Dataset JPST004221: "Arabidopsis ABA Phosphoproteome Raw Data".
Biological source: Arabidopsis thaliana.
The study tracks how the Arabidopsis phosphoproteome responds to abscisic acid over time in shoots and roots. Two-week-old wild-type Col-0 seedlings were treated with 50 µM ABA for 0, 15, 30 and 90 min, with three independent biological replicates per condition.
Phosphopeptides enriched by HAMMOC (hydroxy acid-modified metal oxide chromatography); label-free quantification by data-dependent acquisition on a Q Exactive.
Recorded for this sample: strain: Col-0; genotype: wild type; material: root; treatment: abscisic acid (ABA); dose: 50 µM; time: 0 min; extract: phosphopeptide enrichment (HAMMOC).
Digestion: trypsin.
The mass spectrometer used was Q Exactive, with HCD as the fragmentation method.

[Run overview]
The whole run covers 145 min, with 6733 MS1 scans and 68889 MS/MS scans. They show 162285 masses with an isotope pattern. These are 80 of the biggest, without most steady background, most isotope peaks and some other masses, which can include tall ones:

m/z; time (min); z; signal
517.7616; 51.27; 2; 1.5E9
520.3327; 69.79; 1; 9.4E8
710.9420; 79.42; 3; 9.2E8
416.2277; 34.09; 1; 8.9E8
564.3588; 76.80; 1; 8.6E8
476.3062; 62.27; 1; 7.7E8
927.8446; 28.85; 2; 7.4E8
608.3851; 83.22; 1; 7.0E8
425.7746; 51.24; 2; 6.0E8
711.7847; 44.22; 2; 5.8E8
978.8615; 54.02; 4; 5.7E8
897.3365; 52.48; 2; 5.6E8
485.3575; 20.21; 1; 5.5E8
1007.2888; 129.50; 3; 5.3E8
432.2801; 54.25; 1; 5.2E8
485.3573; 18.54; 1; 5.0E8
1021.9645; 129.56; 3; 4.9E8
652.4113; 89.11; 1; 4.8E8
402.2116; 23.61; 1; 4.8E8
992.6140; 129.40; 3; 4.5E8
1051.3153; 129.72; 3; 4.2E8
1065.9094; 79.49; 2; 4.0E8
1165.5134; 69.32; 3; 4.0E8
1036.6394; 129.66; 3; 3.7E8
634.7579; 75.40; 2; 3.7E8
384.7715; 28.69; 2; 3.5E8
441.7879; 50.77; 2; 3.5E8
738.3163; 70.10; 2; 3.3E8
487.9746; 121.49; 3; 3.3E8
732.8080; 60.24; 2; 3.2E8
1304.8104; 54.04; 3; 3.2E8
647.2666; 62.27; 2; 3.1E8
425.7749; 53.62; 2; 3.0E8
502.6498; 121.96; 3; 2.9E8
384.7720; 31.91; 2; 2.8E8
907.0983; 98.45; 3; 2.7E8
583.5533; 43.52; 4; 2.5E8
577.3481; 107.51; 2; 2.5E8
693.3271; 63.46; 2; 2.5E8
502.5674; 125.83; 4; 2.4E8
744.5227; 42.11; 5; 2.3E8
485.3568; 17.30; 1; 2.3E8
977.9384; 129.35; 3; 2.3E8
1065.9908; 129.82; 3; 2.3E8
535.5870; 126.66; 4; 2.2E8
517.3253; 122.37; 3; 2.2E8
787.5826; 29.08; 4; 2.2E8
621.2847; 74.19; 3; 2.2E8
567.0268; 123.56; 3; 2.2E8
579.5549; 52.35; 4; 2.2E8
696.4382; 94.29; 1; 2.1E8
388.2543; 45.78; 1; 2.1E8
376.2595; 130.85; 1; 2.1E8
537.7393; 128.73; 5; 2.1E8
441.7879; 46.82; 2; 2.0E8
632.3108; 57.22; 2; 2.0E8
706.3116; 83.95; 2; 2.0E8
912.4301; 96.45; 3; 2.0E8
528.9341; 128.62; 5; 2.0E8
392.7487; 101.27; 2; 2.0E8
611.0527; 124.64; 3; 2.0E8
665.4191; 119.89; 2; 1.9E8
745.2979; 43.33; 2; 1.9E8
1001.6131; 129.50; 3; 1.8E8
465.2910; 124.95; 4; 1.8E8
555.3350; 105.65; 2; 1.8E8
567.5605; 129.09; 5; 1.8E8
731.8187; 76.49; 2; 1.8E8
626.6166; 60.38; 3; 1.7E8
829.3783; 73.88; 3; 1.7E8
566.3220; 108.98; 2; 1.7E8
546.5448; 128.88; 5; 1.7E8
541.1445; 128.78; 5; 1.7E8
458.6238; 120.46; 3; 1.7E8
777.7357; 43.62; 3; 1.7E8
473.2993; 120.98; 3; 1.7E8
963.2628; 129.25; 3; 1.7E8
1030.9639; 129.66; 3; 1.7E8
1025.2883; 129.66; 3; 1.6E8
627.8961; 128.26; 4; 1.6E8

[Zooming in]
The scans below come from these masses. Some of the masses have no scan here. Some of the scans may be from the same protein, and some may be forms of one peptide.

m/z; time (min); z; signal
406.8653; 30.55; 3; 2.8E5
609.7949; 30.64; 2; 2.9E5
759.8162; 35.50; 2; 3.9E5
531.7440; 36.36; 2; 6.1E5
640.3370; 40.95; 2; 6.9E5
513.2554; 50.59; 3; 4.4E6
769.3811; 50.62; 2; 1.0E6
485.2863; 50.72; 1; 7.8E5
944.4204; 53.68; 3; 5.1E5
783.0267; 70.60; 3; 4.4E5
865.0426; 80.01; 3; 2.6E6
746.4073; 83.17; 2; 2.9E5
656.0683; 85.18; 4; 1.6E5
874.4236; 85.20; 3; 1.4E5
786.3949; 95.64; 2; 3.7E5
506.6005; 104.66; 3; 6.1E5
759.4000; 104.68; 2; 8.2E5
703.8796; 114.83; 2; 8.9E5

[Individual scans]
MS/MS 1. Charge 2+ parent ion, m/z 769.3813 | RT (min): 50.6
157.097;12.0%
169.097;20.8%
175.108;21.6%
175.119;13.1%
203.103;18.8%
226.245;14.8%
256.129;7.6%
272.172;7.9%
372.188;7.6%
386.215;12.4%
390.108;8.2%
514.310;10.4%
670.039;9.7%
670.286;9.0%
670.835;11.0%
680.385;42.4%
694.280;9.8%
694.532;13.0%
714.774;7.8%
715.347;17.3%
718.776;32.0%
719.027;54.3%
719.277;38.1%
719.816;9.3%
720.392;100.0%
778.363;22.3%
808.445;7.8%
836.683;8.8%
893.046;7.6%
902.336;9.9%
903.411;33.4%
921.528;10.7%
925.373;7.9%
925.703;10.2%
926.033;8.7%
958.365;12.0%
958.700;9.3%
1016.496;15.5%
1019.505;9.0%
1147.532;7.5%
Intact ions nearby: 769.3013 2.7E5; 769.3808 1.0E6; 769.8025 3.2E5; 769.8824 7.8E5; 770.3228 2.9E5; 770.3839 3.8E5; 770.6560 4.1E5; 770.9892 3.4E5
Best hit: GVNTFLQPS(ph)PNRK (confidence 99%)
From: Protein-tyrosine-phosphatase MKP1 (MKP1, Q9C5S1)
Annotated peaks: 157.097 b2, 372.188 b4, 514.310 y4, 680.385 y6-H3PO4, 720.392 p-H3PO4^2, 778.363 y6, 808.445 y7-H3PO4, 921.528 y8-H3PO4, 1019.505 y8

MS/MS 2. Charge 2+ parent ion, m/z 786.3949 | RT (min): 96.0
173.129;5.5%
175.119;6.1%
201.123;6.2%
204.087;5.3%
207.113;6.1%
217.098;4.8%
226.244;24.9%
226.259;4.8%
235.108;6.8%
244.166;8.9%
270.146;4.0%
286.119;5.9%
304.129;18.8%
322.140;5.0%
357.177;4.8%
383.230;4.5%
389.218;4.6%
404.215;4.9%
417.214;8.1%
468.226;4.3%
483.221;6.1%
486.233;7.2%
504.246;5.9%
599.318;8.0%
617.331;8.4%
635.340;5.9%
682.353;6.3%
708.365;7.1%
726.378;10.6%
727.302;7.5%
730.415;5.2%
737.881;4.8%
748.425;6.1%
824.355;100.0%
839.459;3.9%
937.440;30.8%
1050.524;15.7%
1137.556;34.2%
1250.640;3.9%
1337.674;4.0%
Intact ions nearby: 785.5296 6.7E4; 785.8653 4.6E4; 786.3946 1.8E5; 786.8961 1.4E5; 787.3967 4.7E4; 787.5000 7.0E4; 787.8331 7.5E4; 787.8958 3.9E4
Best hit: FSSLSLLPSQTS(ph)PK (confidence 70%); alternatively FSSLSLLPS(ph)QTSPK (confidence 10%); alternatively FSSLSLLPSQT(ph)SPK (confidence 10%)
From: Protein-tyrosine-phosphatase MKP1 (MKP1, Q9C5S1)
Annotated peaks, taking the likeliest candidate: 173.129 internal-SL-CO, 201.123 internal-SL, 207.113 a2, 217.098 b2-H2O, 235.108 b2, 244.166 y2, 304.129 b3-H2O, 322.140 b3, 417.214 b4-H2O, 504.246 b5-H2O, 617.331 b6-H2O, 635.340 b6, 726.378 y7-H3PO4, 727.302 y6, 730.415 b7-H2O, 748.425 b7, 824.355 y7, 839.459 y8-H3PO4, 937.440 y8, 1050.524 y9, 1137.556 y10, 1250.640 y11, 1337.674 y12

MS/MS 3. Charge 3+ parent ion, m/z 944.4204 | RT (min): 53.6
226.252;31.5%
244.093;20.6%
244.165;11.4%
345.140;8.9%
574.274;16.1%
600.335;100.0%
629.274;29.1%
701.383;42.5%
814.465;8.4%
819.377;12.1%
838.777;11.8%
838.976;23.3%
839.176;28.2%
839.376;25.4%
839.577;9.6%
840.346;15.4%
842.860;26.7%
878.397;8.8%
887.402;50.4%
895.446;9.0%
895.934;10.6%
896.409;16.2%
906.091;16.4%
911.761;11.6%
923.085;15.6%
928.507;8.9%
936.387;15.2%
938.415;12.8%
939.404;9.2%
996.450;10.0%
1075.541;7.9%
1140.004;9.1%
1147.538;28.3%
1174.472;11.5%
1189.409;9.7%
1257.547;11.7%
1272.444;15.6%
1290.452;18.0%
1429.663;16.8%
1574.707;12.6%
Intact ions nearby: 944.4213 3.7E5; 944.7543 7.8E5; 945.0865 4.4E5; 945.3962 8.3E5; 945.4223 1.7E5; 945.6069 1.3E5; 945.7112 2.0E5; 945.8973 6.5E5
Best hit: (ac)-M(ox)NLHGVSGHHEPNSEPPIPTGSSS(ph)PK (confidence 35%); alternatively (ac)-M(ox)NLHGVSGHHEPNSEPPIPTGSS(ph)SPK (confidence 10%); alternatively (ac)-M(ox)NLHGVSGHHEPNSEPPIPTGS(ph)SSPK (confidence 10%); alternatively none of these (confidence 45%)
From: peroxidase (AT9943_LOCUS9785, A0A7G2EJ28), if the peptide is right
Annotated peaks, taking the likeliest candidate: 244.165 y2, 574.274 y11^2, 629.274 b11^2, 840.346 y8, 842.860 b15^2, 911.761 p-H3PO4^3, 923.085 p-CH4SO^3, 938.415 p-H2O^3, 996.450 b18^2, 1147.538 y11, 1257.547 b11, 1574.707 y15

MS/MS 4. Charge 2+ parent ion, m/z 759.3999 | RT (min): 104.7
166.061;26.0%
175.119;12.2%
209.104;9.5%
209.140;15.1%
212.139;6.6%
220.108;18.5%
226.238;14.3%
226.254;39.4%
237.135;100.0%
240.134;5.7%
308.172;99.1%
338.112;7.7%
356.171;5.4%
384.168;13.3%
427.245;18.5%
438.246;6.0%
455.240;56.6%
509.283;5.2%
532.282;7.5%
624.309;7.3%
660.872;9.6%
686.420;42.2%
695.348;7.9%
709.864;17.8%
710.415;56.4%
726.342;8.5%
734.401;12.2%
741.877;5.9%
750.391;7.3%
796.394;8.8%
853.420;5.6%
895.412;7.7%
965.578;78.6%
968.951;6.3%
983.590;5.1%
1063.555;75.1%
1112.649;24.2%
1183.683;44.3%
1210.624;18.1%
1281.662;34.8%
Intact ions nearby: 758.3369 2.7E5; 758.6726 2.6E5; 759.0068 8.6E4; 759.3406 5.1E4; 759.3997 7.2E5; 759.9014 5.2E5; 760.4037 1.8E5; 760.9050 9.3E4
Best hit: VHAFPLS(ph)PTSLLR (confidence 99%)
From: Protein-tyrosine-phosphatase MKP1 (MKP1, Q9C5S1)
Annotated peaks: 175.119 y1, 209.104 internal-HA, 209.140 a2, 237.135 b2, 308.172 b3, 356.171 internal-HAF, 427.245 a4, 455.240 b4, 532.282 y9^2, 660.872 y12-H3PO4^2, 686.420 y6, 709.864 y12^2, 710.415 p-H3PO4^2, 734.401 b7-H3PO4, 750.391 p-H2O^2, 853.420 y7, 965.578 y9-H3PO4, 1063.555 y9, 1112.649 y10-H3PO4, 1183.683 y11-H3PO4, 1210.624 y10, 1281.662 y11

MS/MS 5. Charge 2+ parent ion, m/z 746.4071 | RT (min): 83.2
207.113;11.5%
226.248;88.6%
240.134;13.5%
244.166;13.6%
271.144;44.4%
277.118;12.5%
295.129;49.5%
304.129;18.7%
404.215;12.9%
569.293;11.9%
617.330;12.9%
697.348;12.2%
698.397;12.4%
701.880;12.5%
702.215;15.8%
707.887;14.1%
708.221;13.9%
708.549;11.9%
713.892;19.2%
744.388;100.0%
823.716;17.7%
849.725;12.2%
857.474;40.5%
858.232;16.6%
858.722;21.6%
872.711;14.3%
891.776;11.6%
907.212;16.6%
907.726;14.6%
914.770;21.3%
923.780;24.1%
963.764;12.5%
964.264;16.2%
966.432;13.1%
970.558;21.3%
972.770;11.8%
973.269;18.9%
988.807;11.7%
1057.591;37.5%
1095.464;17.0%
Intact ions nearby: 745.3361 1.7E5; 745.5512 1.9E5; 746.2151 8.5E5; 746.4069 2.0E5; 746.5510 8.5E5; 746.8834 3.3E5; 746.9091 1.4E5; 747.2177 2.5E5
Best hit: FSSLSLLPSQTSPK (confidence 90%)
From: Protein-tyrosine-phosphatase MKP1 (MKP1, Q9C5S1)
Annotated peaks: 207.113 a2, 244.166 y2, 304.129 b3-H2O, 617.330 b6-H2O, 744.388 y7, 857.474 y8, 970.558 y9, 1057.591 y10

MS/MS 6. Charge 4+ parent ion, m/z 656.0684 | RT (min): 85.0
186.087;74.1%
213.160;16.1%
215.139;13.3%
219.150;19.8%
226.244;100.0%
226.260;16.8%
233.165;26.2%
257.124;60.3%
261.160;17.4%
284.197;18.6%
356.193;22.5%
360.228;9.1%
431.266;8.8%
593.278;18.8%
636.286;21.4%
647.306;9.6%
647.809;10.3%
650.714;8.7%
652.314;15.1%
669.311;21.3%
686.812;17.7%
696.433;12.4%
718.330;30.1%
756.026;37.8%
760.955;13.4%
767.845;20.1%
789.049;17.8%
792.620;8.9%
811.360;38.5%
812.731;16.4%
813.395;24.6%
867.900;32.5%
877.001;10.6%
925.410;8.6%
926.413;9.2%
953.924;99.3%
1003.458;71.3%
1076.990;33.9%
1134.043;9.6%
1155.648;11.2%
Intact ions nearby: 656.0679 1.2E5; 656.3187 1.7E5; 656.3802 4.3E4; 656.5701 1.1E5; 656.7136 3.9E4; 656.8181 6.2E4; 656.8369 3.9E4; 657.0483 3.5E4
Best hit: GQAVLFVGDLSYADRYPNHDNNR (confidence 99%)
From: Fe(3+)-Zn(2+) purple acid phosphatase 12 (PAP12, Q38924)
Annotated peaks: 186.087 b2, 213.160 internal-VL, 233.165 internal-LF-CO, 257.124 b3, 261.160 internal-LF, 284.197 internal-AVL, 356.193 b4, 360.228 internal-VLF, 431.266 internal-AVLF, 593.278 y9^2, 636.286 y16^3, 669.311 y17^3, 718.330 y18^3, 756.026 y19^3, 767.845 y12^2, 789.049 y20^3, 811.360 y13^2, 812.731 y21^3, 867.900 y14^2, 925.410 y15^2, 953.924 y16^2, 1003.458 y17^2, 1076.990 y18^2

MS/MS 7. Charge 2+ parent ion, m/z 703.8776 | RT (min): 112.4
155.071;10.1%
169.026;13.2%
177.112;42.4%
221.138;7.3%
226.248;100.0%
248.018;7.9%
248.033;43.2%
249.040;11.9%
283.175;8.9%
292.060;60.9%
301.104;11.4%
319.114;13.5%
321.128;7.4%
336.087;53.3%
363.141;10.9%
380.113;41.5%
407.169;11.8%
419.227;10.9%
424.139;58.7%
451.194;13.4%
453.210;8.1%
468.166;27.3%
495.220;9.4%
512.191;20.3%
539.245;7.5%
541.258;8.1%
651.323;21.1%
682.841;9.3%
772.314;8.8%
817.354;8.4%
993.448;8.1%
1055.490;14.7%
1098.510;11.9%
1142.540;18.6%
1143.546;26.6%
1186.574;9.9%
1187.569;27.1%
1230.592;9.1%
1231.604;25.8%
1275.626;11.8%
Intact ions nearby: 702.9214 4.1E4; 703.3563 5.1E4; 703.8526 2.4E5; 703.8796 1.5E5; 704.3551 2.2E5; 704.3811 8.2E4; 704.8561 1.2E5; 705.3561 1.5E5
Best hit: unknown

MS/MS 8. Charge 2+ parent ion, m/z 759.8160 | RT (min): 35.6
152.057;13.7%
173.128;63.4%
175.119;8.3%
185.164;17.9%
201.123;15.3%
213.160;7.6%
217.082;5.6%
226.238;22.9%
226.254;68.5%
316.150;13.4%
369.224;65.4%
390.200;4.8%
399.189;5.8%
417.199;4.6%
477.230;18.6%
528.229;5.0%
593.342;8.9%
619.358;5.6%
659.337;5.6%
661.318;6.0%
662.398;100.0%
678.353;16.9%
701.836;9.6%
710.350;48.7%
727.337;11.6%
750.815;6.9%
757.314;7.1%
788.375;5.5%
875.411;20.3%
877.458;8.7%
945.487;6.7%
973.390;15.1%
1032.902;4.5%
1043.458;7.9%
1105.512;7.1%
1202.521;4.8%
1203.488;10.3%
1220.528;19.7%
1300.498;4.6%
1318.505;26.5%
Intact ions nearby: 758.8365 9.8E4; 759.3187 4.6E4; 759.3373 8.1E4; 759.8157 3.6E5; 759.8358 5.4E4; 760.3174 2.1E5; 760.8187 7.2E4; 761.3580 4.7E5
Best hit: SIDTESES(ph)ISQDK (confidence 95%)
From: Transcriptional activator (DUF662) (At3g52920, Q8L9S7)
Annotated peaks: 173.128 a2, 201.123 b2, 316.150 b3, 390.200 y3, 399.189 b4-H2O, 417.199 b4, 477.230 y4, 528.229 b5-H2O, 659.337 y6-H3PO4, 750.815 p-H2O^2, 757.314 y6, 788.375 y7-H3PO4, 875.411 y8-H3PO4, 973.390 y8, 1105.512 y10-H3PO4, 1203.488 y10, 1220.528 y11-H3PO4, 1300.498 y11-H2O, 1318.505 y11

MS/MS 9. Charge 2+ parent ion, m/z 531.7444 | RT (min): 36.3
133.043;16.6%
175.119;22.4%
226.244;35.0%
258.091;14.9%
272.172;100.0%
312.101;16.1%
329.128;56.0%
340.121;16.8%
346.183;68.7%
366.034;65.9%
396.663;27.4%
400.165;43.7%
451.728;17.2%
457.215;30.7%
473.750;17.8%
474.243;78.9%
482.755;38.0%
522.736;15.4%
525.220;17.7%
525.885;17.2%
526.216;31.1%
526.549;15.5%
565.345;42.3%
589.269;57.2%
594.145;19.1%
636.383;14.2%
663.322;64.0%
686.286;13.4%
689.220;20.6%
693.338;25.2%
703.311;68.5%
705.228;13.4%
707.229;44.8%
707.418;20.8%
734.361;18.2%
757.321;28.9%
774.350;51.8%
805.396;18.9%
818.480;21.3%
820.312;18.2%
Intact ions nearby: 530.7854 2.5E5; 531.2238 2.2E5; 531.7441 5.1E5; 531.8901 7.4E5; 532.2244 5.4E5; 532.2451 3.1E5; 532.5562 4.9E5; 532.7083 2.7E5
Best hit: C(cam)PAAPLT(ph)PR (confidence 99%)
From: Protein-tyrosine-phosphatase MKP1 (MKP1, Q9C5S1)
Annotated peaks: 133.043 a1, 175.119 y1, 258.091 b2, 272.172 y2, 329.128 b3, 400.165 b4, 451.728 y8^2, 482.755 p-H3PO4^2, 522.736 p-H2O^2, 565.345 y5-H3PO4, 636.383 y6-H3PO4, 663.322 y5, 693.338 b7-H3PO4, 707.418 y7-H3PO4, 734.361 y6, 805.396 y7

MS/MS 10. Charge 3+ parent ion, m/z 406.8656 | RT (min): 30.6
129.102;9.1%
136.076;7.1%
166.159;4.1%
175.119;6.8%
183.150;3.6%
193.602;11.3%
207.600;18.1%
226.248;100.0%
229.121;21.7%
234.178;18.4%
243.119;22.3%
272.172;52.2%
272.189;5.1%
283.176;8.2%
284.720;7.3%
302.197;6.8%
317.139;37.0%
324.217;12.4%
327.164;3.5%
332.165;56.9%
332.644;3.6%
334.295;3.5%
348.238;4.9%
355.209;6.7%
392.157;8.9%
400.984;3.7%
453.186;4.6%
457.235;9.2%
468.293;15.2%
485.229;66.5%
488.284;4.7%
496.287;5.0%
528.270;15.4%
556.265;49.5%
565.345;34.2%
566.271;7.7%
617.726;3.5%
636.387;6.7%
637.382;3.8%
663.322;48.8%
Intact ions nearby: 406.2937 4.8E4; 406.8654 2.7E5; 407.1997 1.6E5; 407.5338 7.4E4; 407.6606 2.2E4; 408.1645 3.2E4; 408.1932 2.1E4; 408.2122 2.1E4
Relative to scan 9, this peptide measures about 156.10 Da heavier. The peaks in common include that scan's y1, y2 and y5. Moved by the same mass: that scan's b3 to 485.229 (b4 here), b4 to 556.265 (b5 here).
Best hit: RC(cam)PAAPLT(ph)PR (confidence 99%)
From: Protein-tyrosine-phosphatase MKP1 (MKP1, Q9C5S1)
Annotated peaks: 175.119 y1, 207.600 b3^2, 243.119 b4^2, 272.172 y2, 283.176 y5-H3PO4^2, 317.139 b2, 327.164 b6^2, 332.165 y5^2, 355.209 y3-H3PO4, 392.157 internal-PLT(ph), 453.186 y3, 457.235 a4, 468.293 y4-H3PO4, 485.229 b4, 528.270 a5, 556.265 b5, 565.345 y5-H3PO4, 566.271 y4, 636.387 y6-H3PO4, 663.322 y5

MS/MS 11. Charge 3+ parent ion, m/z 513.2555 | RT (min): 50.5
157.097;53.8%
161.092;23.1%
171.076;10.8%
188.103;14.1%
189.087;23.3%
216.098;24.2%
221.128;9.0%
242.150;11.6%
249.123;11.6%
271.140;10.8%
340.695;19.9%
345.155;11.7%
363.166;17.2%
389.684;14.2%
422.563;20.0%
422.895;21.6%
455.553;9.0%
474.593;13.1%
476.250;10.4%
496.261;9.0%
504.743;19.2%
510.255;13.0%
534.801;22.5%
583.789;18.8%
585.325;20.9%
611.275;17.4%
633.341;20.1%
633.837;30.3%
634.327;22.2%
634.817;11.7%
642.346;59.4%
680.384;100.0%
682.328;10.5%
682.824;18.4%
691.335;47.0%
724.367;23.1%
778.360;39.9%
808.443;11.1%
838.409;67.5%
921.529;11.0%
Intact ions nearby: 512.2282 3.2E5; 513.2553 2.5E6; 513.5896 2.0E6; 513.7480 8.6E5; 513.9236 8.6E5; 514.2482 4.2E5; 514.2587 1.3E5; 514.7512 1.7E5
Best hit: GVNTFLQPS(ph)PNRK (confidence 99%)
From: Protein-tyrosine-phosphatase MKP1 (MKP1, Q9C5S1)
Annotated peaks: 157.097 b2, 188.103 internal-NT-CO, 216.098 internal-NT, 221.128 internal-TF-CO, 242.150 internal-LQ, 249.123 internal-TF, 271.140 b3, 340.695 y6-H3PO4^2, 345.155 internal-NTF-H2O, 363.166 internal-NTF, 389.684 y6^2, 476.250 internal-NTFL, 510.255 y8^2, 534.801 y9-H3PO4^2, 583.789 y9^2, 585.325 y10-H3PO4^2, 642.346 y11-H3PO4^2, 680.384 y6-H3PO4, 682.328 y11-H2O^2, 682.824 y11-NH3^2, 691.335 y11^2, 778.360 y6, 808.443 y7-H3PO4, 921.529 y8-H3PO4

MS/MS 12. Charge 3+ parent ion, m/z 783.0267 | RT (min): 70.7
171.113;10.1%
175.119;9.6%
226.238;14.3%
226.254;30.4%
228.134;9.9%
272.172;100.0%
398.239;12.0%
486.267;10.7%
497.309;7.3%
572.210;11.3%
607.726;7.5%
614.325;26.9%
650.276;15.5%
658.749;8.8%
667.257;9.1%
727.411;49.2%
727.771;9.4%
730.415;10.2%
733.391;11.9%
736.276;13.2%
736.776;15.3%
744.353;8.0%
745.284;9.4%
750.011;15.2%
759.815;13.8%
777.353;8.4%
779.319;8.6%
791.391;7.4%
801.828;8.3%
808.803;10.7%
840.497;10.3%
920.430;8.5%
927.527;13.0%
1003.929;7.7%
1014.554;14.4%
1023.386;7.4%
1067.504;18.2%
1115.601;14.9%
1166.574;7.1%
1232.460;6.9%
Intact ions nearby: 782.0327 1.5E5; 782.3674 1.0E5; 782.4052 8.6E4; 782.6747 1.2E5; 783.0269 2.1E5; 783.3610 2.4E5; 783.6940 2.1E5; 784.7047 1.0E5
Best hit: SDINDHS(ph)PNTATSSIIQVDPR (confidence 70%); alternatively S(ph)DINDHSPNTATSSIIQVDPR (confidence 15%); alternatively none of these (confidence 15%)
From: Transcription factor TGA7 (TGA7, Q93ZE2)
Annotated peaks, taking the likeliest candidate: 175.119 y1, 228.134 internal-IN, 272.172 y2, 486.267 y4, 572.210 b10-H2O^2, 607.726 b11-H2O^2, 614.325 y5, 658.749 b12-NH3^2, 667.257 b12^2, 727.411 y6, 745.284 b14-H2O^2, 777.353 p-NH3^3, 801.828 b15-H2O^2, 840.497 y7, 927.527 y8, 1014.554 y9, 1115.601 y10, 1232.460 b11
Likely interfering peptide: AVVQVFEGTSGIDNK, charge 2, m/z 782.41; its peaks: 171.113 b2, 398.239 b4, 497.309 b5, 791.391 y8, 920.430 y9, 1067.504 y10, 1166.574 y11

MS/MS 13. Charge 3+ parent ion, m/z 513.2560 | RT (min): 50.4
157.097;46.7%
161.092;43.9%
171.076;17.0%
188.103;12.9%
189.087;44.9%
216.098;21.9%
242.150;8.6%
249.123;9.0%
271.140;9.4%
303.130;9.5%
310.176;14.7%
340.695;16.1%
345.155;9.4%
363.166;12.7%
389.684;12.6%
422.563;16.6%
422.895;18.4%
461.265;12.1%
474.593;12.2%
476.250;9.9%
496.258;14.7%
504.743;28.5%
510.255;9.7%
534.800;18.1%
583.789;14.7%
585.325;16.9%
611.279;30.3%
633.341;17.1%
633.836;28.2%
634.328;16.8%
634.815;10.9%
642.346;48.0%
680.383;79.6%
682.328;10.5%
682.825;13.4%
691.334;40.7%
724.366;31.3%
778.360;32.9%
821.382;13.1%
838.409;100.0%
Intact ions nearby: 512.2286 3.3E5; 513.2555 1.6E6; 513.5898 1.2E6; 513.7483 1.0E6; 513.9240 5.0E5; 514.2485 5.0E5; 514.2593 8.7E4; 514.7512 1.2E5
Same precursor as scan 11 and at about the same time. The peaks in common include scan 11's b2, b3, y6, y6^2, y8^2, y9^2 and y11^2.
Best hit: GVNTFLQPS(ph)PNRK (confidence 90%)
From: Protein-tyrosine-phosphatase MKP1 (MKP1, Q9C5S1)
Annotated peaks: 157.097 b2, 188.103 internal-NT-CO, 216.098 internal-NT, 242.150 internal-LQ, 249.123 internal-TF, 271.140 b3, 340.695 y6-H3PO4^2, 345.155 internal-NTF-H2O, 363.166 internal-NTF, 389.684 y6^2, 461.265 y8-H3PO4^2, 476.250 internal-NTFL, 510.255 y8^2, 534.800 y9-H3PO4^2, 583.789 y9^2, 585.325 y10-H3PO4^2, 642.346 y11-H3PO4^2, 680.383 y6-H3PO4, 682.328 y11-H2O^2, 682.825 y11-NH3^2, 691.334 y11^2, 778.360 y6
Likely interfering peptide: STNLDWYK, charge 2, m/z 513.75; its peaks: 189.087 b2, 303.130 b3, 310.176 y2, 496.258 y3, 611.279 y4, 724.366 y5, 838.409 y6

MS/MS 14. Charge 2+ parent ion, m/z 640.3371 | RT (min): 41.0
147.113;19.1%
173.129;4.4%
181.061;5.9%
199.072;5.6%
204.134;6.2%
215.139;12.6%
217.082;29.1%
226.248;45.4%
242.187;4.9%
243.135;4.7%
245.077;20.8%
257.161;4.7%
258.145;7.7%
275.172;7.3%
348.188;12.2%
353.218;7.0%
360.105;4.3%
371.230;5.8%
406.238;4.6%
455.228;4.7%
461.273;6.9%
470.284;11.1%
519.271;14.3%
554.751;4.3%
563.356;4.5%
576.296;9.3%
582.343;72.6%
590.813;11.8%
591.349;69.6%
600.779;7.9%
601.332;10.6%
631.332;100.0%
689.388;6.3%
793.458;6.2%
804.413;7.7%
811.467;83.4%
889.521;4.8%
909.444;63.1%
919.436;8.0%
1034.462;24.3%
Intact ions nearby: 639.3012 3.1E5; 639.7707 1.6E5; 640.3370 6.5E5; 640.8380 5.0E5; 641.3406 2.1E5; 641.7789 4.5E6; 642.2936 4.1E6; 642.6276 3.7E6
Best hit: ELKPLGS(ph)TVQK (confidence 70%); alternatively ELKPLGST(ph)VQK (confidence 25%)
From: Transcriptional activator (DUF662) (At3g52920, Q8L9S7)
Annotated peaks, taking the likeliest candidate: 147.113 y1, 215.139 a2, 242.187 internal-LK, 243.135 b2, 257.161 y2-H2O, 258.145 y2-NH3, 275.172 y2, 353.218 b3-H2O, 371.230 b3, 406.238 y8-H3PO4^2, 455.228 y8^2, 470.284 y9-H3PO4^2, 519.271 y9^2, 563.356 b5-H2O, 591.349 p-H3PO4^2, 601.332 y6-H3PO4, 631.332 p-H2O^2, 811.467 y8-H3PO4, 909.444 y8

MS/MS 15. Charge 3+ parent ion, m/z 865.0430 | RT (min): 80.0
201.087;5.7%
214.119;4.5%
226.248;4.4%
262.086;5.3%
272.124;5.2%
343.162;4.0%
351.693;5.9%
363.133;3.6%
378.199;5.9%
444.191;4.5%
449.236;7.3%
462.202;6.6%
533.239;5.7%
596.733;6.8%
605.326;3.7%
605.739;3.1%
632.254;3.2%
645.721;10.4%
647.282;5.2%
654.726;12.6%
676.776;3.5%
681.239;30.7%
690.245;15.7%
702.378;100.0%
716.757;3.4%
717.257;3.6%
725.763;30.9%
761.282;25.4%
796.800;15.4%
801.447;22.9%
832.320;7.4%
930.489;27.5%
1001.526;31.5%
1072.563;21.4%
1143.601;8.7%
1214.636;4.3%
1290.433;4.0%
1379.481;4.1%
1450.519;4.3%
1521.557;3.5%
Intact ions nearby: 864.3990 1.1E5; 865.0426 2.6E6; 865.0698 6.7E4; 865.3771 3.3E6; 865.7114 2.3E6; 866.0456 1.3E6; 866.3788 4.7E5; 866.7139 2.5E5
Best hit: M(ox)NTVANY(ph)DSDTAAAAAEVPGVASSGK (confidence 60%); alternatively M(ox)NTVANYDS(ph)DTAAAAAEVPGVASSGK (confidence 40%)
From: DNA polymerase V family (MSJ1.26, Q9FGF4)
Annotated peaks, taking the likeliest candidate: 201.087 internal-AE, 214.119 internal-AAA, 262.086 b2, 272.124 internal-AAE, 343.162 internal-AAAE, 351.693 y8^2, 363.133 b3, 378.199 y4, 444.191 b4-H2O, 449.236 y5, 462.202 b4, 533.239 b5, 605.326 y7, 647.282 b6, 702.378 y8, 801.447 y9, 930.489 y10, 1001.526 y11, 1072.563 y12, 1143.601 y13, 1214.636 y14, 1290.433 b11-H2O, 1379.481 b12, 1450.519 b13, 1521.557 b14

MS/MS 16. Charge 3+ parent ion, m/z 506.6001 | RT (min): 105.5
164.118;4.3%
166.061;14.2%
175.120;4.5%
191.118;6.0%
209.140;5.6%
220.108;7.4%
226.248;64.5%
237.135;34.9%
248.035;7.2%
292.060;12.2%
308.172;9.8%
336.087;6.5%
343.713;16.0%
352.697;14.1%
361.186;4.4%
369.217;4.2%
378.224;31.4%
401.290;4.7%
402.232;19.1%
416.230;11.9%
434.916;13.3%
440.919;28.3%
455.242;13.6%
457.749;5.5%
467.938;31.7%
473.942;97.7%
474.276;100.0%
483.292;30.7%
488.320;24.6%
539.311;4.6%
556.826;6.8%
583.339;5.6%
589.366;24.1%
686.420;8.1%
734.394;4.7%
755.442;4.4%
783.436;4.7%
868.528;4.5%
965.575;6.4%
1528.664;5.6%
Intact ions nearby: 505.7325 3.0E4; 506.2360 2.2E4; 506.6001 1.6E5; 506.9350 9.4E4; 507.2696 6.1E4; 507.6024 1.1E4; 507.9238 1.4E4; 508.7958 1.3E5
The same neutral mass as scan 4, at another charge. Shared peaks include that scan's b2, b3, b4, y1 and y6.
Best hit: VHAFPLS(ph)PTSLLR (confidence 99%)
From: Protein-tyrosine-phosphatase MKP1 (MKP1, Q9C5S1)
Annotated peaks: 175.120 y1, 209.140 a2, 237.135 b2, 308.172 b3, 343.713 y6^2, 378.224 y7-H3PO4^2, 401.290 y3, 416.230 b8-H3PO4^2, 455.242 b4, 473.942 p-H3PO4^3, 474.276 p-H3PO4^3+i, 483.292 y9-H3PO4^2, 488.320 y4, 556.826 y10-H3PO4^2, 589.366 y5, 686.420 y6, 734.394 b7-H3PO4, 755.442 y7-H3PO4, 868.528 y8-H3PO4, 965.575 y9-H3PO4

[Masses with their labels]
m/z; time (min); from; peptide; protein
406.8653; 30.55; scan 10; RC(cam)PAAPLT(ph)PR; MKP1
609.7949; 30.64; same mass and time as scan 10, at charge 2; RC(cam)PAAPLT(ph)PR; MKP1
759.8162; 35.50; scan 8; SIDTESES(ph)ISQDK; Transcriptional activator (DUF662) (Q8L9S7)
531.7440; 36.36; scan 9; C(cam)PAAPLT(ph)PR; MKP1
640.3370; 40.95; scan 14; ELKPLGS(ph)TVQK (site uncertain); Transcriptional activator (DUF662) (Q8L9S7)
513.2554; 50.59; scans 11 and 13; GVNTFLQPS(ph)PNRK; MKP1
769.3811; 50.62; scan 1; GVNTFLQPS(ph)PNRK; MKP1
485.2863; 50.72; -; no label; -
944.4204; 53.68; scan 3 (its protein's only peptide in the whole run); (ac)-M(ox)NLHGVSGHHEPNSEPPIPTGSSS(ph)PK (only a guess); peroxidase (A0A7G2EJ28), if the peptide is right (rests on one peptide)
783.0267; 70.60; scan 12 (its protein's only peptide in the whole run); SDINDHS(ph)PNTATSSIIQVDPR (site uncertain); TGA7 (rests on one peptide)
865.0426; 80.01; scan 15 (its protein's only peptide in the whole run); M(ox)NTVANY(ph)DSDTAAAAAEVPGVASSGK (site uncertain); MSJ1.26 (rests on one peptide)
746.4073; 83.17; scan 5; FSSLSLLPSQTSPK; MKP1
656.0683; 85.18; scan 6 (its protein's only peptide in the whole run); GQAVLFVGDLSYADRYPNHDNNR; PAP12 (rests on one peptide)
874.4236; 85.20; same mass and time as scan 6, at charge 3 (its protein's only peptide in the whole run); GQAVLFVGDLSYADRYPNHDNNR; PAP12 (rests on one peptide)
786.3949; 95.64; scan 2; FSSLSLLPSQTS(ph)PK (site uncertain); MKP1
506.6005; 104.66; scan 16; VHAFPLS(ph)PTSLLR; MKP1
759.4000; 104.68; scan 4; VHAFPLS(ph)PTSLLR; MKP1
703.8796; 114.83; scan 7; no label; -

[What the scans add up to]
- Scans 1, 2, 4, 5, 9, 10, 11, 13 and 16: 5 peptides of Protein-tyrosine-phosphatase MKP1 (MKP1, Q9C5S1). These scans cover residues 57-66, 289-301, 547-560 and 564-576 of its 784 residues.
- Scans 8 and 14: 2 peptides of Transcriptional activator (DUF662) (At3g52920, Q8L9S7). These scans cover residues 102-112 and 162-174 of its 180 residues.